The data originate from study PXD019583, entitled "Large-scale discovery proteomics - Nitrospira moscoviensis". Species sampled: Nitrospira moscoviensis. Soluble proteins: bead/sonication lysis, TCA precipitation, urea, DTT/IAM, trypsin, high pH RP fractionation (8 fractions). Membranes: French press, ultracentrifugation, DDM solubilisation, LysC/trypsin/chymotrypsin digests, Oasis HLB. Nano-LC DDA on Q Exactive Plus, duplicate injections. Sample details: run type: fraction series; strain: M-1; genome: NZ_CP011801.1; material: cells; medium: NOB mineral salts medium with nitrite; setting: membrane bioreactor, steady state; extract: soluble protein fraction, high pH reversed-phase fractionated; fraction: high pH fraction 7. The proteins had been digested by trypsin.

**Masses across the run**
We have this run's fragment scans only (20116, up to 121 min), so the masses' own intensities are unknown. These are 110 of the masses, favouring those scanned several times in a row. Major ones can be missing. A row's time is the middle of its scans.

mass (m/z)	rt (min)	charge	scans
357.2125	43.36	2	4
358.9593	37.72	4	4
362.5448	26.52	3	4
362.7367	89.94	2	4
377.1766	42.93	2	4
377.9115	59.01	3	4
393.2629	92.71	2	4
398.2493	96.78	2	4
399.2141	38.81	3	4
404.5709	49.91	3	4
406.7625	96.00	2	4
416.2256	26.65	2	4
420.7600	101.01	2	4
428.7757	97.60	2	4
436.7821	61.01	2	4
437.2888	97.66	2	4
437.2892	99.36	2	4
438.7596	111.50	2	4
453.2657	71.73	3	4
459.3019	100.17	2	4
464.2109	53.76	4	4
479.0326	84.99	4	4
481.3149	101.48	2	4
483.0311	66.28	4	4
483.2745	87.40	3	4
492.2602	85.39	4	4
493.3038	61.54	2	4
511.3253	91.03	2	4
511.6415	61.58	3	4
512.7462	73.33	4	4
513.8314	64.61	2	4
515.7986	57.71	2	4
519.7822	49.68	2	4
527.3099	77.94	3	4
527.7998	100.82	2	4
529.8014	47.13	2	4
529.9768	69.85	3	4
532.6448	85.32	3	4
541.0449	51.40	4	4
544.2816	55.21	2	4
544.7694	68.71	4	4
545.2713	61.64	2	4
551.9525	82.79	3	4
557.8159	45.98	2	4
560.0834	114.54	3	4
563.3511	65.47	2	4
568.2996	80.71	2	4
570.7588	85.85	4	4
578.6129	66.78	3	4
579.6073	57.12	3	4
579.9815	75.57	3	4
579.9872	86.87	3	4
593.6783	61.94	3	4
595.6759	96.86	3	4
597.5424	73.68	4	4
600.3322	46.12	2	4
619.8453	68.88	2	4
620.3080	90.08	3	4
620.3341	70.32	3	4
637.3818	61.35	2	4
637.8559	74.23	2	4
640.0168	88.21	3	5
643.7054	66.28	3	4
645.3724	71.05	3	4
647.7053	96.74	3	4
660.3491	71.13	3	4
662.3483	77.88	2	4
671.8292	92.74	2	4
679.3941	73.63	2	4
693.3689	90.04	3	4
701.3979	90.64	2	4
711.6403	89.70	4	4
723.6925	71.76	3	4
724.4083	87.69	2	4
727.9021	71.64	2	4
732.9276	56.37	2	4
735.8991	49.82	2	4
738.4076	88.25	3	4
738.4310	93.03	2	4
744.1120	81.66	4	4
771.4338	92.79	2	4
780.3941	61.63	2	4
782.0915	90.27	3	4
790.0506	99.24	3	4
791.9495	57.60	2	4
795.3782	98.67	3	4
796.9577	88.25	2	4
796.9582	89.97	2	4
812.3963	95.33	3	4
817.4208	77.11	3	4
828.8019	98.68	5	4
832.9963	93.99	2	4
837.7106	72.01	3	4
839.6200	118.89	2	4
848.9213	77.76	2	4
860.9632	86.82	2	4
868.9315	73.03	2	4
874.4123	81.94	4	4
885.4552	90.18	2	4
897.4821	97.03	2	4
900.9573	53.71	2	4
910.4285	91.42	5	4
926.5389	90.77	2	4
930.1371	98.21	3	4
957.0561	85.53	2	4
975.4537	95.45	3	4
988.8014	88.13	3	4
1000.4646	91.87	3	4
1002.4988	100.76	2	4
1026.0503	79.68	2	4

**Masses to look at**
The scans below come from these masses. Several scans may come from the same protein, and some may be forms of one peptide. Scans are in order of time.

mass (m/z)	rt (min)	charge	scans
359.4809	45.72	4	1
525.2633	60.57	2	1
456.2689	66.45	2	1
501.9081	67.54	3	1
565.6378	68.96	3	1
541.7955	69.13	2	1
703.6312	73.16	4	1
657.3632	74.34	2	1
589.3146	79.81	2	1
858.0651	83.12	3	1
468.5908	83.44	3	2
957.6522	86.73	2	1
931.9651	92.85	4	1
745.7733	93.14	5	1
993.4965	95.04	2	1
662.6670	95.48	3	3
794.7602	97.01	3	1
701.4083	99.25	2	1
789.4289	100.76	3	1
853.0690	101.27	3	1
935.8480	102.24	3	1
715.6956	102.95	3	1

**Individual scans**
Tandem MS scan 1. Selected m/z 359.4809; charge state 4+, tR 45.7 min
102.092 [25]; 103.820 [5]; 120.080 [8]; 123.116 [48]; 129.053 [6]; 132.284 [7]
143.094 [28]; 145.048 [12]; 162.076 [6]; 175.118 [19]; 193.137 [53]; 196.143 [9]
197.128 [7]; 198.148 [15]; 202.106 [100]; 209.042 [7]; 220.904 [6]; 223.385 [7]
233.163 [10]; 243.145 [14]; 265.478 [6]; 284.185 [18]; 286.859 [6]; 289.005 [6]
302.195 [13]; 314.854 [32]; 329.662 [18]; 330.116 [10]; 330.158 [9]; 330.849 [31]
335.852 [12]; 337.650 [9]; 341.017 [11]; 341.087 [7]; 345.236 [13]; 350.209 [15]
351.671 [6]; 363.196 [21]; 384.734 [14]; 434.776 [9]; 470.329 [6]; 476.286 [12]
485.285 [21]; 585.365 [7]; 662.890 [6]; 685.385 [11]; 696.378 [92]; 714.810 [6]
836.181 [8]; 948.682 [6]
Possible sequences: no reliable match

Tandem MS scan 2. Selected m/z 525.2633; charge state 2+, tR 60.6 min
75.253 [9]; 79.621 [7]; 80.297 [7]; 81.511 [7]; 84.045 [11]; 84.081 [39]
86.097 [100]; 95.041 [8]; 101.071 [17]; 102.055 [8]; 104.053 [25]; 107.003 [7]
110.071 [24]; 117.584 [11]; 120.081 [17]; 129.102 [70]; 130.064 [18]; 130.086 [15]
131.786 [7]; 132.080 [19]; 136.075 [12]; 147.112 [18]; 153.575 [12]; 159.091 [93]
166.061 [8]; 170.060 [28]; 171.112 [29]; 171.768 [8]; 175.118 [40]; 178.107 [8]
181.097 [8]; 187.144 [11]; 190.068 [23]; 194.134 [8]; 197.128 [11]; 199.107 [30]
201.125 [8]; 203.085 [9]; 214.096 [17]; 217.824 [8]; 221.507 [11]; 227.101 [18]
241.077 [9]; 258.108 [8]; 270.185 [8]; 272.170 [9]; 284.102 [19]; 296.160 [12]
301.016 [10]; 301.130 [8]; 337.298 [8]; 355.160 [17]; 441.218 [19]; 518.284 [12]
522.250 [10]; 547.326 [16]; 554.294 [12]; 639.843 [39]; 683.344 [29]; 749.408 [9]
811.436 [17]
Possible sequences: no reliable match

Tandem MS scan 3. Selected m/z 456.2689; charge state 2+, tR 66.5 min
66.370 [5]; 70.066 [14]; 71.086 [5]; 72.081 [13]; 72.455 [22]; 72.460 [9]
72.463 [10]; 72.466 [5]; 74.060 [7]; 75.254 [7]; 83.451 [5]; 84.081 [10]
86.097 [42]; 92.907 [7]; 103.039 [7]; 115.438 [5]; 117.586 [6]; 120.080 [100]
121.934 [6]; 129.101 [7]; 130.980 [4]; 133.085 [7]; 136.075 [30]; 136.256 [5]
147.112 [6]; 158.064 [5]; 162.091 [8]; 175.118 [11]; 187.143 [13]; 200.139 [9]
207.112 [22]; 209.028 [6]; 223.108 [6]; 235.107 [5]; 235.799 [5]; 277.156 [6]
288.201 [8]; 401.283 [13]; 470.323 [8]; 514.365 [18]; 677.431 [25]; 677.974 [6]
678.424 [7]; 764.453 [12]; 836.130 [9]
Possible sequences: {"FSYLLLR": "almost certain, 99%"}
From: Methyltransferase domain-containing protein (NITMOv2_0684, A0A0K2G861)
Fragment matches: 175.118 y1 | 288.201 y2 | 401.283 y3 | 514.365 y4 | 677.431 y5 | 764.453 y6 | 235.107 b2 | 207.112 a2 | 86.097 imm(L/I) | 120.080 imm(F) | 136.075 imm(Y)

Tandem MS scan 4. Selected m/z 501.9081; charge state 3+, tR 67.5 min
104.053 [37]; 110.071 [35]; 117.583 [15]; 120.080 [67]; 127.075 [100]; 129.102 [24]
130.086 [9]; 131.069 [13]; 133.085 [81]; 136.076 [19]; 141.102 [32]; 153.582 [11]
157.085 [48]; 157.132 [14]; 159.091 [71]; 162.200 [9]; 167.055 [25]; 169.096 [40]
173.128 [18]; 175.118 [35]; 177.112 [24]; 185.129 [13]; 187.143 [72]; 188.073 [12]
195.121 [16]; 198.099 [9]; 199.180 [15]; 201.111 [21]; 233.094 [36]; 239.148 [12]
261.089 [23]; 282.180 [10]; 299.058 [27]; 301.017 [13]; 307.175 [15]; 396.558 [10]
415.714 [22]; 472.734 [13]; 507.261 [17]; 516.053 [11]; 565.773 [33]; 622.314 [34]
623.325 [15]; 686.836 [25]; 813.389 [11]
Possible sequences: {"MEIWNPSEWRR": "almost certain, 99%"}
From: Transcriptional regulator MraZ (mraZ, A0A0K2G8V8)
Fragment matches: 175.118 y1 | 415.714 y6 2+ | 472.734 y7 2+ | 565.773 y8 2+ | 622.314 y9 2+ | 686.836 y10 2+ | 261.089 b2 | 813.389 y6-NH3 | 233.094 a2 | 104.053 imm(M) | 159.091 imm(W)

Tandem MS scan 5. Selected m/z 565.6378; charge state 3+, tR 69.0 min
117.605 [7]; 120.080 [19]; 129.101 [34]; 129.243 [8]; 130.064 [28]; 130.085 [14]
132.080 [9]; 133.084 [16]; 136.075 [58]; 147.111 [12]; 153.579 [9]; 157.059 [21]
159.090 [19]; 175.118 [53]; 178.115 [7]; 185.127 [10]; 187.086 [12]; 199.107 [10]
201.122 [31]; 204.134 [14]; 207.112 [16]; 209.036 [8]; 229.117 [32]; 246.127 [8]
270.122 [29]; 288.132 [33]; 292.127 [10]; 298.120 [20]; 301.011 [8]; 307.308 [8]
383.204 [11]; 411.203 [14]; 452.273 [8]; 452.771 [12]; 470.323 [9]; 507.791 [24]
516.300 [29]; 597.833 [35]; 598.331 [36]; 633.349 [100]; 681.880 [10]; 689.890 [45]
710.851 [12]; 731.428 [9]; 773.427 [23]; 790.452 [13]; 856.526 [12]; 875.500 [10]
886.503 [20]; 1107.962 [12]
Possible sequences: {"EWIAYQLSSATLRR at M+1": "almost certain, 99%"}
From: Putative RsbT co-antagonist protein rsbRA (NITMOv2_2687, A0A0K2GE18)
Fragment matches: 175.118 y1 | 790.452 y7 | 452.273 y8 2+ | 516.300 y9 2+ | 597.833 y10 2+ | 633.349 y11 2+ | 689.890 y12 2+ | 773.427 y7-NH3 | 886.503 y8-NH3 | 507.791 y9-NH3 2+ | 298.120 b2-H2O | 411.203 b3-H2O | 288.132 a2 | 185.127 internal-IA | 201.122 internal-LS | 292.127 internal-YQ | 136.075 imm(Y) | 159.090 imm(W) | 452.771 y8 2+ isotope | 598.331 y10 2+ isotope

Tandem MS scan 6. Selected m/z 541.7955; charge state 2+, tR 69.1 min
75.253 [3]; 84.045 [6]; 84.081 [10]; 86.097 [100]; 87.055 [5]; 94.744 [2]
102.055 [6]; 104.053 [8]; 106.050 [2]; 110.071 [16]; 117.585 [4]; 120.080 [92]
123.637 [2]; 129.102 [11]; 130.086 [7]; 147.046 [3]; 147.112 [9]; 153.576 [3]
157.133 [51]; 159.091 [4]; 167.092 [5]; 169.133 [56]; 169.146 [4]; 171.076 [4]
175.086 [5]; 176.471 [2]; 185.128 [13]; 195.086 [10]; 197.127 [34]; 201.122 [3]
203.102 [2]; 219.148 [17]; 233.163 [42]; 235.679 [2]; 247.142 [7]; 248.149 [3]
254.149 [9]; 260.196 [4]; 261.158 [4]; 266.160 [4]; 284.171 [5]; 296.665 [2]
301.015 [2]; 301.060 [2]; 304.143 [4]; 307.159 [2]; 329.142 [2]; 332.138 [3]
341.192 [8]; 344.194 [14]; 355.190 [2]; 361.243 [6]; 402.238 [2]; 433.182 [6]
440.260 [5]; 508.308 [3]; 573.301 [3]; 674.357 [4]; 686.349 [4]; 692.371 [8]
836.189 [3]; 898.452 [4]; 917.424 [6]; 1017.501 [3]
Possible sequences: {"LAFLGFTDAK": "about even, 60%", "none of these": "about even, 40%"}
From: FlgO domain-containing protein (NITMOv2_1088, A0A0K2G9I6), if the peptide is right
Fragment matches: 147.112 y1 | 898.452 y8 | 185.128 b2 | 129.102 y1-H2O | 130.086 y1-NH3 | 201.122 y2-NH3 | 157.133 a2 | 233.163 internal-FL-CO | 261.158 internal-FL | 84.081 imm(K-NH3) | 86.097 imm(L/I) | 120.080 imm(F)

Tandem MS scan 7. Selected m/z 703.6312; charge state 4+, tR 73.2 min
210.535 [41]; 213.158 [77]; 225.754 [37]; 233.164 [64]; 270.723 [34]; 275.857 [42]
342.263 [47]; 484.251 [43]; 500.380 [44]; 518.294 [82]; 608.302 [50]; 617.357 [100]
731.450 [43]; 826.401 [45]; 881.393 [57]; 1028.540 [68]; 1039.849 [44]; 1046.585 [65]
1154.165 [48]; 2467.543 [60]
Possible sequences: {"IVVGENRPFPTGQAQGITGGTLVTIER at M+1": "about even, 55%", "none of these": "about even, 45%"}
From: Putative general secretion pathway protein D (NITMOv2_4575, A0A0K2GJ26), if the peptide is right
Fragment matches: 518.294 y4 | 617.357 y5 | 1046.585 y10 | 213.158 b2

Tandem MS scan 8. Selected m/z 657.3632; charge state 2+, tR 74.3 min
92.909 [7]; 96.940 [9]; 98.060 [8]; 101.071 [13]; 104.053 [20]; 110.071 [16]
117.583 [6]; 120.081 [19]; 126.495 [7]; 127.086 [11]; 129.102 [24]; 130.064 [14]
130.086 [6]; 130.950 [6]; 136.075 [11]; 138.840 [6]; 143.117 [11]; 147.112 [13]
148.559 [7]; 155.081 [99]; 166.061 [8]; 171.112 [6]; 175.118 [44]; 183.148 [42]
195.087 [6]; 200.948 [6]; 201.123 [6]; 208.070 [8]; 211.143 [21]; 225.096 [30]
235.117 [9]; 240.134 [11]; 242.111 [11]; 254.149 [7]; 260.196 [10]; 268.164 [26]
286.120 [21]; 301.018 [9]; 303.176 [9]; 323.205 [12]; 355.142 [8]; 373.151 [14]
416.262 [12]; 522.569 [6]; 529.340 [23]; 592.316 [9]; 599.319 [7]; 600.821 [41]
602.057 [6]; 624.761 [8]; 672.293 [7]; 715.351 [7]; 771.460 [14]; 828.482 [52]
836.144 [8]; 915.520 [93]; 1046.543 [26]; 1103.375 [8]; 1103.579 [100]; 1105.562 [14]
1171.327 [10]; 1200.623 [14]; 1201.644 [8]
Possible sequences: {"LPGMSGIELLQR": "almost certain, 99%"}
From: Sigma54 dependent transcriptional regulator (NITMOv2_4539, A0A0K2GIZ2)
Fragment matches: 175.118 y1 | 303.176 y2 | 416.262 y3 | 529.340 y4 | 771.460 y6 | 828.482 y7 | 915.520 y8 | 1103.579 y10 | 1200.623 y11 | 600.821 y11 2+ | 211.143 b2 | 268.164 b3 | 592.316 y11-NH3 2+ | 183.148 a2 | 127.086 internal-PG-CO | 143.117 internal-GI-CO | 155.081 internal-PG | 171.112 internal-GI | 286.120 internal-PGM | 373.151 internal-PGMS | 101.071 imm(Q) | 104.053 imm(M)

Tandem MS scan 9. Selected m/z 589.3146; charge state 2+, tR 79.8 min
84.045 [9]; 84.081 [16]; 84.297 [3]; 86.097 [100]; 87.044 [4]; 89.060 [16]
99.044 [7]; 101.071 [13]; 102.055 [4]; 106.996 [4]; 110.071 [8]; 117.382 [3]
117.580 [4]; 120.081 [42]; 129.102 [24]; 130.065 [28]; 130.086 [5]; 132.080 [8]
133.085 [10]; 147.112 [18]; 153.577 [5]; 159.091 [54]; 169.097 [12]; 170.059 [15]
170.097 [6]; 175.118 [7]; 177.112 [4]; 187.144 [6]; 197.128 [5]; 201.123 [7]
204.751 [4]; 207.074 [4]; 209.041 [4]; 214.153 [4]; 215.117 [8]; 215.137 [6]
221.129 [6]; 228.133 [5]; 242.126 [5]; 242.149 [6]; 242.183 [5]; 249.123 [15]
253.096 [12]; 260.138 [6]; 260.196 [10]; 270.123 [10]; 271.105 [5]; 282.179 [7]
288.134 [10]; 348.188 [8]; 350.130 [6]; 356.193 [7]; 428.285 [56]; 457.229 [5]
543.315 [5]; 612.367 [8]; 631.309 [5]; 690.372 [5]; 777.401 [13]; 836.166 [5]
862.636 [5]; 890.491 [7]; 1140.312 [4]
Possible sequences: {"WTLSFDPALK": "almost certain, 99%"}
From: Uncharacterized protein (NITMOv2_0502, A0A0K2G7L3)
Fragment matches: 147.112 y1 | 260.196 y2 | 428.285 y4 | 543.315 y5 | 690.372 y6 | 777.401 y7 | 890.491 y8 | 288.134 b2 | 129.102 y1-H2O | 130.086 y1-NH3 | 242.183 y2-H2O | 270.123 b2-H2O | 260.138 a2 | 169.097 internal-PA | 187.144 internal-TL-CO | 197.128 internal-TL-H2O | 201.123 internal-LS | 215.137 internal-TL | 282.179 internal-PAL | 348.188 internal-LSF | 84.081 imm(K-NH3) | 86.097 imm(L/I) | 120.081 imm(F) | 159.091 imm(W)

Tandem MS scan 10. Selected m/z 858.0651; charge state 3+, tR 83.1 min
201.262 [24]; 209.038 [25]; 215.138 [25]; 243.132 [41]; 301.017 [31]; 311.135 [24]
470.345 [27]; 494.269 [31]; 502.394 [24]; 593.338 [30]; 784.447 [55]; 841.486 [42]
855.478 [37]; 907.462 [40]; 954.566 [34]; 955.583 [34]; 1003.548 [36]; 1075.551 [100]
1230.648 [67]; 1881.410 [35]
Possible sequences: {"FTDGQTALVQSGC(+57.02)MPAGAADVFTAR at M+1": "about even, 55%", "none of these": "about even, 45%"}
From: Putative 4'-phosphopantetheinyl transferase HetI (NITMOv2_2460, A0A0K2GD50), if the peptide is right
Fragment matches: 494.269 y4 | 593.338 y5 | 907.462 y9 | 1075.551 y11

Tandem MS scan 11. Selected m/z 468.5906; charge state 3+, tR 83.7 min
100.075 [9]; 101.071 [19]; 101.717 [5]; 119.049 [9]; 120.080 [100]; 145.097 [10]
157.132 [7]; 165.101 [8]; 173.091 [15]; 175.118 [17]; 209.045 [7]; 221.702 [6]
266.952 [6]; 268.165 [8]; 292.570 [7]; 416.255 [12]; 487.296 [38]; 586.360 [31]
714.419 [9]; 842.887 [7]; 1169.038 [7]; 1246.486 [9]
Possible sequences: {"ATLADAFQVALQR": "almost certain, 99%"}
From: Putative RsbT co-antagonist protein rsbRA (NITMOv2_2687, A0A0K2GE18)
Fragment matches: 175.118 y1 | 416.255 y3 | 487.296 y4 | 586.360 y5 | 714.419 y6 | 173.091 b2 | 268.165 b3-H2O | 145.097 a2 | 101.071 imm(Q) | 120.080 imm(F)

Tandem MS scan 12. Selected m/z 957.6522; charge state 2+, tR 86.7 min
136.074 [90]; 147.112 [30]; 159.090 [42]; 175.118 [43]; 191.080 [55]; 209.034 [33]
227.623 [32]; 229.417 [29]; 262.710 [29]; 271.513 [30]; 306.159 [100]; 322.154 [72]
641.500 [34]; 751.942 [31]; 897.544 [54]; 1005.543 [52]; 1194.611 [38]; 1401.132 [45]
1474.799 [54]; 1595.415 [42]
Possible sequences: not identified

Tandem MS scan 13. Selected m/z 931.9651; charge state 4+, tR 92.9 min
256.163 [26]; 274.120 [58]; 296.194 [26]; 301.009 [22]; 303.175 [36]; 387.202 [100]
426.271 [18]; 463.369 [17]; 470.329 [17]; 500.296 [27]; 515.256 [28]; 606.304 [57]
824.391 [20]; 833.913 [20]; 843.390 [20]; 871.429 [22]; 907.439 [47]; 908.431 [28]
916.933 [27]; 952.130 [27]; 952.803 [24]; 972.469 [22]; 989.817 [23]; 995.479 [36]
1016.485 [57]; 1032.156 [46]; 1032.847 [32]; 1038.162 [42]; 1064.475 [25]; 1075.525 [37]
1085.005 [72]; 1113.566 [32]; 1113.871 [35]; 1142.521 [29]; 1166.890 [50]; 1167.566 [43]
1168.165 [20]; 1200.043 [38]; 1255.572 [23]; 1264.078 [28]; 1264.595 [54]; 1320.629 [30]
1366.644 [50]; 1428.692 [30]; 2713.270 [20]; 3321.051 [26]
Possible sequences: {"ILC(+57.02)LLQETLLKDDHGAAWVQGIEENRDGLC(+57.02)TR at M+1": "highly likely, 85%", "none of these": "less likely, 15%"}
From: FlgO domain-containing protein (NITMOv2_1088, A0A0K2G9I6)
Fragment matches: 606.304 y5 | 916.933 y15 2+ | 1016.485 y18 2+ | 1085.005 y19 2+ | 1142.521 y20 2+ | 1200.043 y21 2+ | 1264.078 y22 2+ | 1320.629 y23 2+ | 952.130 y25 3+ | 1075.525 y28 3+ | 387.202 b3 | 500.296 b4 | 908.431 y15-NH3 2+ | 1255.572 y22-NH3 2+

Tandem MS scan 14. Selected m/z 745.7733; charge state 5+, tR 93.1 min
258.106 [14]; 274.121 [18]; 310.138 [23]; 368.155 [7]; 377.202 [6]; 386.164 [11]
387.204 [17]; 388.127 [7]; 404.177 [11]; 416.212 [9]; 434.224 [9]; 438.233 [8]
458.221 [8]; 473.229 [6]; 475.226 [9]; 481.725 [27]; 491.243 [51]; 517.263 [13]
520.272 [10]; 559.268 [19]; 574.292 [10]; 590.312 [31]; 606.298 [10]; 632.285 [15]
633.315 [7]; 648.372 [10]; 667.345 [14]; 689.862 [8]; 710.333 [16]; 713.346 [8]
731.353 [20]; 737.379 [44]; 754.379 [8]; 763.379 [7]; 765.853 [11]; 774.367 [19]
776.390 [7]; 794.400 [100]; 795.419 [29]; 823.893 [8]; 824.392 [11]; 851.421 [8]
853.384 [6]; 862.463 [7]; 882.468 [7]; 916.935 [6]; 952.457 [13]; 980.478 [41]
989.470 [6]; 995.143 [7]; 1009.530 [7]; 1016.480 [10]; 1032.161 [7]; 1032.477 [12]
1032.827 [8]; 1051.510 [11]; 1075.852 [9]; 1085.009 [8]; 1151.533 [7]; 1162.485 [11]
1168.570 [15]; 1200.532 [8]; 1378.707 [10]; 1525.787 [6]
Possible sequences: {"ILC(+57.02)LLQETLLKDDHGAAWVQGIEENRDGLC(+57.02)TR at M+1": "highly likely, 85%", "none of these": "less likely, 15%"}
From: FlgO domain-containing protein (NITMOv2_1088, A0A0K2G9I6)
Fragment matches: 606.298 y5 | 710.333 y12 2+ | 774.367 y13 2+ | 823.893 y14 2+ | 916.935 y15 2+ | 952.457 y16 2+ | 1016.480 y18 2+ | 1085.009 y19 2+ | 995.143 y26 3+ | 387.204 b3 | 765.853 y13-NH3 2+ | 824.392 y14 2+ isotope

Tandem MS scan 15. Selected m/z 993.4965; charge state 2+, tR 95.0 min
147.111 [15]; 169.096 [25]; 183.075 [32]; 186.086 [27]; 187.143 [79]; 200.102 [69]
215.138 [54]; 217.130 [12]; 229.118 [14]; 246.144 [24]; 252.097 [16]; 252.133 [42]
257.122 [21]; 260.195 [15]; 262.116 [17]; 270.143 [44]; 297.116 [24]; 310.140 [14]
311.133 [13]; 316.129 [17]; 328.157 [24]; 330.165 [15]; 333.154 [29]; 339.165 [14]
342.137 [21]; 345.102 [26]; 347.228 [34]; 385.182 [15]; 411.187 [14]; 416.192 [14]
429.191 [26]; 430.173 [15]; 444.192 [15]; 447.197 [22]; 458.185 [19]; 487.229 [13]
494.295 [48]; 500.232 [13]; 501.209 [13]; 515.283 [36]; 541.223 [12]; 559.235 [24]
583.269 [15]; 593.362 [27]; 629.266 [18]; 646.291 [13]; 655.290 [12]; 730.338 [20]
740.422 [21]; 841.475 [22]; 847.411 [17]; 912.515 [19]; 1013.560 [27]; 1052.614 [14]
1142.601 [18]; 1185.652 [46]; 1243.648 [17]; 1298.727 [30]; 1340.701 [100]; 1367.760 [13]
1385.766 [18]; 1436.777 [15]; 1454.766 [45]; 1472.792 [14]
Possible sequences: {"AQQGFNPTETATFVFSLK": "almost certain, 99%"}
From: Putative RsbT co-antagonist protein rsbRA (NITMOv2_2687, A0A0K2GE18)
Fragment matches: 147.111 y1 | 260.195 y2 | 347.228 y3 | 494.295 y4 | 593.362 y5 | 740.422 y6 | 841.475 y7 | 912.515 y8 | 1013.560 y9 | 1142.601 y10 | 1243.648 y11 | 1340.701 y12 | 200.102 b2 | 328.157 b3 | 385.182 b4 | 646.291 b6 | 183.075 b2-NH3 | 311.133 b3-NH3 | 629.266 b6-NH3 | 333.154 internal-QGF | 416.192 internal-GFNP | 447.197 internal-QGFN | 500.232 internal-PTETA

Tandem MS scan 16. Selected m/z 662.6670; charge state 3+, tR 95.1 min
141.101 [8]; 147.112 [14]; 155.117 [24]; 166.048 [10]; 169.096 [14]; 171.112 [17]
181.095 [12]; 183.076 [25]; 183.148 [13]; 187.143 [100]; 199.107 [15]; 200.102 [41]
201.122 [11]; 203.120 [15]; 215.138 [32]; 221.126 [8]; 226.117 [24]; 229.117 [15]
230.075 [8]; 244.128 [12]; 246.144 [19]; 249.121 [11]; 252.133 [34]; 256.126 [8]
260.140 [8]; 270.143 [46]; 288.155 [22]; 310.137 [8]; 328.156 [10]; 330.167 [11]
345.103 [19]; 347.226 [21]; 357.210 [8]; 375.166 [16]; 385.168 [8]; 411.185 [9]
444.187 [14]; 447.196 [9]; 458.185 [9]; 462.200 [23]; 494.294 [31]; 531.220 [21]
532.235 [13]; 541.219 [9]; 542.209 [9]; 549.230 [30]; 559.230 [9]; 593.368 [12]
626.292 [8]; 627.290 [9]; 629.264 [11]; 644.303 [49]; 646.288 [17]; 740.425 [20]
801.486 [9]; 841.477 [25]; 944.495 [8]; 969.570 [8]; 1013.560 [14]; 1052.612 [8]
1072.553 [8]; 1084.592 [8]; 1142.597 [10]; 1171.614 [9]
The same neutral mass as scan 15, in a different charge state and at about the same time. The peaks in common include scan 15's y1, y3, y4, y5, y6, y7, y9 and y10.
Possible sequences: {"AQQGFNPTETATFVFSLK": "almost certain, 99%"}
From: Putative RsbT co-antagonist protein rsbRA (NITMOv2_2687, A0A0K2GE18)
Fragment matches: 147.112 y1 | 347.226 y3 | 494.294 y4 | 593.368 y5 | 740.425 y6 | 841.477 y7 | 1013.560 y9 | 1142.597 y10 | 200.102 b2 | 328.156 b3 | 646.288 b6 | 183.076 b2-NH3 | 629.264 b6-NH3 | 447.196 internal-QGFN

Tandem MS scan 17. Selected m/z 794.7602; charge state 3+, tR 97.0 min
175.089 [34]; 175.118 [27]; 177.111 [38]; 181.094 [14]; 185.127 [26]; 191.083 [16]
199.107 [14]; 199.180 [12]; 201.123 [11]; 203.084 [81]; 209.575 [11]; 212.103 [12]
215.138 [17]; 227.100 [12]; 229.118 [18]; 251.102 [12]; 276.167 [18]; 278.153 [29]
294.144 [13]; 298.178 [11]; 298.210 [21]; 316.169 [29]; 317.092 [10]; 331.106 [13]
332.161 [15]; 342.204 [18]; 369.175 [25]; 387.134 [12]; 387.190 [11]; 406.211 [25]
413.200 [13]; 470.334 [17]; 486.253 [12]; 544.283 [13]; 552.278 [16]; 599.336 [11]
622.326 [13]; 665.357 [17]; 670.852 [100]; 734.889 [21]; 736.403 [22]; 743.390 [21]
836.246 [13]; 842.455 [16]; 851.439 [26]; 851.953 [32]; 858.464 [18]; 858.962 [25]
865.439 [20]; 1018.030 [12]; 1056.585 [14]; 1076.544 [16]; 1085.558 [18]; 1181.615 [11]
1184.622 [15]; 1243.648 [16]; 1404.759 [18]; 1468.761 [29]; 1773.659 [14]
Possible sequences: {"MAIIDITGVPTVDTLVAQHLM(+15.99)K": "highly likely, 90%"}
From: Putative RsbT co-antagonist protein rsbRA (NITMOv2_2687, A0A0K2GE18)
Fragment matches: 294.144 y2 | 743.390 y6 | 842.455 y7 | 1056.585 y9 | 1468.761 y13 | 734.889 y13 2+ | 203.084 b2 | 316.169 b3 | 544.283 b5 | 175.089 a2 | 298.178 internal-VPT | 298.210 internal-AII | 342.204 internal-IID | 387.190 internal-DITG | 413.200 internal-PTVD

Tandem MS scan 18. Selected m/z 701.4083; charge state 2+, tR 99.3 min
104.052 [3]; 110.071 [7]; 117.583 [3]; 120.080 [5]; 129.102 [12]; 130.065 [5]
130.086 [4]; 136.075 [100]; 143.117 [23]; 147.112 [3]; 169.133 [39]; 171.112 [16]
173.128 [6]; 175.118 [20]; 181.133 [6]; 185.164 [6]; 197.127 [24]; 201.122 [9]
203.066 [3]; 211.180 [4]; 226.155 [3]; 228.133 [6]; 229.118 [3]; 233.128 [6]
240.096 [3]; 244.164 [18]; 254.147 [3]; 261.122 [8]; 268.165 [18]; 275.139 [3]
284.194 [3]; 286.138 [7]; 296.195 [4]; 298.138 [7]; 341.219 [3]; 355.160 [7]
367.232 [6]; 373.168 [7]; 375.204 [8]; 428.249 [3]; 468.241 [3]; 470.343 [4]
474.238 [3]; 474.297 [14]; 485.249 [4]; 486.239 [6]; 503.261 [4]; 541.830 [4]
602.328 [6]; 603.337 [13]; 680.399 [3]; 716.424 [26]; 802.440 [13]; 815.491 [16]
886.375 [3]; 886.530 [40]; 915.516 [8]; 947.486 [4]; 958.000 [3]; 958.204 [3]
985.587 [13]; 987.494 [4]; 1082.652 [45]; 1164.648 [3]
Possible sequences: {"GVYPVAVLESLVR": "almost certain, 99%"}
From: Uncharacterized protein (NITMOv2_0502, A0A0K2G7L3)
Fragment matches: 175.118 y1 | 474.297 y4 | 603.337 y5 | 716.424 y6 | 815.491 y7 | 886.530 y8 | 985.587 y9 | 1082.652 y10 | 541.830 y10 2+ | 129.102 a2 | 169.133 internal-PV-CO | 173.128 internal-SL-CO | 197.127 internal-PV | 201.122 internal-SL | 233.128 internal-YP-CO | 261.122 internal-YP | 268.165 internal-PVA | 284.194 internal-AVL | 367.232 internal-PVAV | 136.075 imm(Y)
Looks chimeric with: GLDSLLSIVQMPK (2+), giving 147.112 y1 | 171.112 b2 | 244.164 y2 | 286.138 b3 | 373.168 b4 | 375.204 y3 | 503.261 y4 | 602.328 y5 | 802.440 y7

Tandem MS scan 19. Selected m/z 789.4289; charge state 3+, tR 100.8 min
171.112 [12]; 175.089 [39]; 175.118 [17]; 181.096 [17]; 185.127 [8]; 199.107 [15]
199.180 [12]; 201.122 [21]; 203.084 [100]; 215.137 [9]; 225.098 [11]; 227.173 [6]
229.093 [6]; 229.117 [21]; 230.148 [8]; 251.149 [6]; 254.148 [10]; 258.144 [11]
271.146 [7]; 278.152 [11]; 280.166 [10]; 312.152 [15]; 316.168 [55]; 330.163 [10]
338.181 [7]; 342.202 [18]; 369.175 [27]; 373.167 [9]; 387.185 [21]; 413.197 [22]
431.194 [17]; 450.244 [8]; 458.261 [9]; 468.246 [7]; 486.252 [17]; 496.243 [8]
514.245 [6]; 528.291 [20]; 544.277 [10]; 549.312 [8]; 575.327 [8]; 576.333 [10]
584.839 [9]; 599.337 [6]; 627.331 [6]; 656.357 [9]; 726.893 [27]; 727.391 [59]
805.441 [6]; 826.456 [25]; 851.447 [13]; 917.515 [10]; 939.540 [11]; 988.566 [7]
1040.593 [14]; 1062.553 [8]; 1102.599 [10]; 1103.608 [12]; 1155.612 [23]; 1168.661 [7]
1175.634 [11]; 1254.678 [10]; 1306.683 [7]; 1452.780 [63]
Compared with scan 17, the neutral mass is about 15.99 Da lighter. Recurring here: scan 17's b2, b3 and b5. Moved by the same mass: scan 17's y2 to 278.152, y6 to 727.391, y7 to 826.456, y9 to 1040.593, y13 to 1452.780.
Possible sequences: {"MAIIDITGVPTVDTLVAQHLMK": "almost certain, 99%"}
From: Putative RsbT co-antagonist protein rsbRA (NITMOv2_2687, A0A0K2GE18)
Fragment matches: 278.152 y2 | 528.291 y4 | 656.357 y5 | 727.391 y6 | 826.456 y7 | 939.540 y8 | 1040.593 y9 | 1155.612 y10 | 1254.678 y11 | 1452.780 y13 | 726.893 y13 2+ | 203.084 b2 | 316.168 b3 | 544.277 b5 | 175.089 a2 | 171.112 internal-VA | 181.096 internal-PT-H2O | 185.127 internal-AI | 199.107 internal-PT | 199.180 internal-II-CO | 201.122 internal-TV | 215.137 internal-IT | 227.173 internal-II | 229.117 internal-ID | 251.149 internal-HL | 254.148 internal-GVP | 258.144 internal-TGV | 312.152 internal-DIT-H2O | 330.163 internal-DIT | 342.202 internal-IID | 387.185 internal-DITG | 450.244 internal-AQHL | 514.245 internal-PTVDT | 627.331 internal-PTVDTL

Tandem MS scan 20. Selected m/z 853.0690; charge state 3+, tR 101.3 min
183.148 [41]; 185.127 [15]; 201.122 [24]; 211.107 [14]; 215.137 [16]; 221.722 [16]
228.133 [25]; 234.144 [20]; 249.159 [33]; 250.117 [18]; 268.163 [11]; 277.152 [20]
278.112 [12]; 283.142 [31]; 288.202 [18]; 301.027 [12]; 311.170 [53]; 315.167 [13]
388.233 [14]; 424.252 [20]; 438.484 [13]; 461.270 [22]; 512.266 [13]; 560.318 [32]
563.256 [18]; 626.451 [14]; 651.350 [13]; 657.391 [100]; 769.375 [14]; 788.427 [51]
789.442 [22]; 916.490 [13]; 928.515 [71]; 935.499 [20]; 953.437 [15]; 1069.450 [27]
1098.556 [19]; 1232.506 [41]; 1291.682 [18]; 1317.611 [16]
Possible sequences: {"YLDDPDHAAAYLNYFMPVNLSK": "highly likely, 90%"}
From: Methyltransferase domain-containing protein (NITMOv2_0684, A0A0K2G861)
Fragment matches: 234.144 y2 | 461.270 y4 | 657.391 y6 | 788.427 y7 | 935.499 y8 | 1098.556 y9 | 277.152 b2 | 1069.450 b10 | 1232.506 b11 | 249.159 a2 | 311.170 internal-PVN | 424.252 internal-PVNL | 563.256 internal-PDHAAA

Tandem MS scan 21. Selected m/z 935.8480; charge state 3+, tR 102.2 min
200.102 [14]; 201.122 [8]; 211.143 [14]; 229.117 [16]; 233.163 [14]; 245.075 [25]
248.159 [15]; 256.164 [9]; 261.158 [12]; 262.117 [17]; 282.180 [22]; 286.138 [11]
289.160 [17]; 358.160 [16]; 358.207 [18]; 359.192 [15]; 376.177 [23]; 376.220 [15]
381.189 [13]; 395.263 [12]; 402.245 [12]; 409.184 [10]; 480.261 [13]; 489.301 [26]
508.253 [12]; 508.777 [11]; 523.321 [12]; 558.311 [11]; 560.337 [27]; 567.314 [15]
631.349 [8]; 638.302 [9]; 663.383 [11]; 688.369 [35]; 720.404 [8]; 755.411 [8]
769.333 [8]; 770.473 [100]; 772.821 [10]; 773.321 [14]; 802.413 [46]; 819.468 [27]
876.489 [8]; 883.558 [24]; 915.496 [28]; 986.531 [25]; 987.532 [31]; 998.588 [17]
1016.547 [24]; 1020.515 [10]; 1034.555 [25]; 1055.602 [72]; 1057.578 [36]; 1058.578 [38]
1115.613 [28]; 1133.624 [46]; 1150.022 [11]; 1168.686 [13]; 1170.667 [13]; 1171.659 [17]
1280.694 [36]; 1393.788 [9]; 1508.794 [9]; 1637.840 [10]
Possible sequences: {"LGLIEHGVGGTVFLDEIGDLPLALQTK": "almost certain, 99%"}
From: Sigma54 dependent transcriptional regulator (NITMOv2_4539, A0A0K2GIZ2)
Fragment matches: 248.159 y2 | 376.220 y3 | 489.301 y4 | 560.337 y5 | 770.473 y7 | 883.558 y8 | 998.588 y9 | 1055.602 y10 | 1168.686 y11 | 663.383 b6 | 720.404 b7 | 819.468 b8 | 876.489 b9 | 1034.555 b11 | 1133.624 b12 | 567.314 b12 2+ | 1280.694 b13 | 1393.788 b14 | 1508.794 b15 | 1637.840 b16 | 358.207 y3-H2O | 359.192 y3-NH3 | 915.496 b10-H2O | 1016.547 b11-H2O | 508.777 b11-H2O 2+ | 1115.613 b12-H2O | 558.311 b12-H2O 2+ | 201.122 internal-TV | 211.143 internal-LP | 229.117 internal-LD | 233.163 internal-FL-CO | 245.075 internal-DE | 261.158 internal-FL | 282.180 internal-PLA | 286.138 internal-IGD | 358.160 internal-LDE | 395.263 internal-LPLA | 523.321 internal-PLALQ

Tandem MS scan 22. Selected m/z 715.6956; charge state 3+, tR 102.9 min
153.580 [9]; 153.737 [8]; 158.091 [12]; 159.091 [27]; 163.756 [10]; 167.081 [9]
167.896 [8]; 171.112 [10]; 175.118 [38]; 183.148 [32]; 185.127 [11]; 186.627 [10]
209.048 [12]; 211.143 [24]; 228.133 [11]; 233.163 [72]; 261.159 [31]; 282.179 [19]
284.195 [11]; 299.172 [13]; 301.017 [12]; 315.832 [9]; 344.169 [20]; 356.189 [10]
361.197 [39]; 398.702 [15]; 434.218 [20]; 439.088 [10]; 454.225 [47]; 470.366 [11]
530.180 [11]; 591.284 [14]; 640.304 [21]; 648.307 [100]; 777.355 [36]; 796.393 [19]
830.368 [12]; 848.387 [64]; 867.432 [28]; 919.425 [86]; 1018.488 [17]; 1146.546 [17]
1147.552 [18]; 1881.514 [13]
Possible sequences: {"FLPLAGDWVGAVAAEGTEWR": "almost certain, 99%"}
From: Putative 4'-phosphopantetheinyl transferase HetI (NITMOv2_2460, A0A0K2GD50)
Fragment matches: 175.118 y1 | 361.197 y2 | 591.284 y4 | 648.307 y5 | 777.355 y6 | 848.387 y7 | 919.425 y8 | 1018.488 y9 | 1146.546 y11 | 261.159 b2 | 158.091 y1-NH3 | 344.169 y2-NH3 | 830.368 y7-H2O | 233.163 a2 | 171.112 internal-AV | 183.148 internal-LP-CO | 185.127 internal-LA | 211.143 internal-LP | 228.133 internal-VGA | 282.179 internal-PLA | 299.172 internal-GAVA | 454.225 internal-PLAGD | 640.304 internal-PLAGDW | 159.091 imm(W) | 1147.552 y11 isotope

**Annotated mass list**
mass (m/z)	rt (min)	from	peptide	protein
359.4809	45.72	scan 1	no label	-
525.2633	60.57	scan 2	no label	-
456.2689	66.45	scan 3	FSYLLLR	Methyltransferase domain-containing protein (A0A0K2G861)
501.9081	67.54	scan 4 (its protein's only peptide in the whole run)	MEIWNPSEWRR	mraZ (rests on one peptide)
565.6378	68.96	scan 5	EWIAYQLSSATLRR at M+1	Putative RsbT co-antagonist protein rsbRA (A0A0K2GE18)
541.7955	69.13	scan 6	LAFLGFTDAK (uncertain)	FlgO domain-containing protein (A0A0K2G9I6), if the peptide is right
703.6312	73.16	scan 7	IVVGENRPFPTGQAQGITGGTLVTIER at M+1 (uncertain)	Putative general secretion pathway protein D (A0A0K2GJ26), if the peptide is right
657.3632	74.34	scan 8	LPGMSGIELLQR	Sigma54 dependent transcriptional regulator (A0A0K2GIZ2)
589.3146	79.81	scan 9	WTLSFDPALK	Uncharacterized protein (A0A0K2G7L3)
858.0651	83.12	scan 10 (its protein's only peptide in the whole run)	FTDGQTALVQSGC(+57.02)MPAGAADVFTAR at M+1 (uncertain)	Putative 4'-phosphopantetheinyl transferase HetI (A0A0K2GD50), if the peptide is right (rests on one peptide)
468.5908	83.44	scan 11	ATLADAFQVALQR	Putative RsbT co-antagonist protein rsbRA (A0A0K2GE18)
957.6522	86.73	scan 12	no label	-
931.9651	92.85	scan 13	ILC(+57.02)LLQETLLKDDHGAAWVQGIEENRDGLC(+57.02)TR at M+1	FlgO domain-containing protein (A0A0K2G9I6)
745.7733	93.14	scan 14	ILC(+57.02)LLQETLLKDDHGAAWVQGIEENRDGLC(+57.02)TR at M+1	FlgO domain-containing protein (A0A0K2G9I6)
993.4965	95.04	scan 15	AQQGFNPTETATFVFSLK	Putative RsbT co-antagonist protein rsbRA (A0A0K2GE18)
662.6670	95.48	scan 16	AQQGFNPTETATFVFSLK	Putative RsbT co-antagonist protein rsbRA (A0A0K2GE18)
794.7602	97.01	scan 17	MAIIDITGVPTVDTLVAQHLM(+15.99)K	Putative RsbT co-antagonist protein rsbRA (A0A0K2GE18)
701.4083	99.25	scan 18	GVYPVAVLESLVR	Uncharacterized protein (A0A0K2G7L3)
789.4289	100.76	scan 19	MAIIDITGVPTVDTLVAQHLMK	Putative RsbT co-antagonist protein rsbRA (A0A0K2GE18)
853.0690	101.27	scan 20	YLDDPDHAAAYLNYFMPVNLSK	Methyltransferase domain-containing protein (A0A0K2G861)
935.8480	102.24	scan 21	LGLIEHGVGGTVFLDEIGDLPLALQTK	Sigma54 dependent transcriptional regulator (A0A0K2GIZ2)
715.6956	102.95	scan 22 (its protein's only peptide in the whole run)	FLPLAGDWVGAVAAEGTEWR	Putative 4'-phosphopantetheinyl transferase HetI (A0A0K2GD50) (rests on one peptide)

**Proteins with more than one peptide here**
- Scans 3 and 20: 2 peptides of Methyltransferase domain-containing protein (NITMOv2_0684, A0A0K2G861). These scans cover residues 54-75 and 300-306 of its 395 residues.
- Scans 5, 11, 15, 16, 17 and 19: 4 peptides of Putative RsbT co-antagonist protein rsbRA (NITMOv2_2687, A0A0K2GE18). These scans cover residues 21-34, 83-100, 201-222 and 261-273 of its 284 residues.
- Scans 8 and 21: 2 peptides of Sigma54 dependent transcriptional regulator (NITMOv2_4539, A0A0K2GIZ2). These scans cover residues 69-80 and 239-265 of its 472 residues.
- Scans 9 and 18: 2 peptides of Uncharacterized protein (NITMOv2_0502, A0A0K2G7L3). These scans cover residues 11-20 and 31-43 of its 89 residues.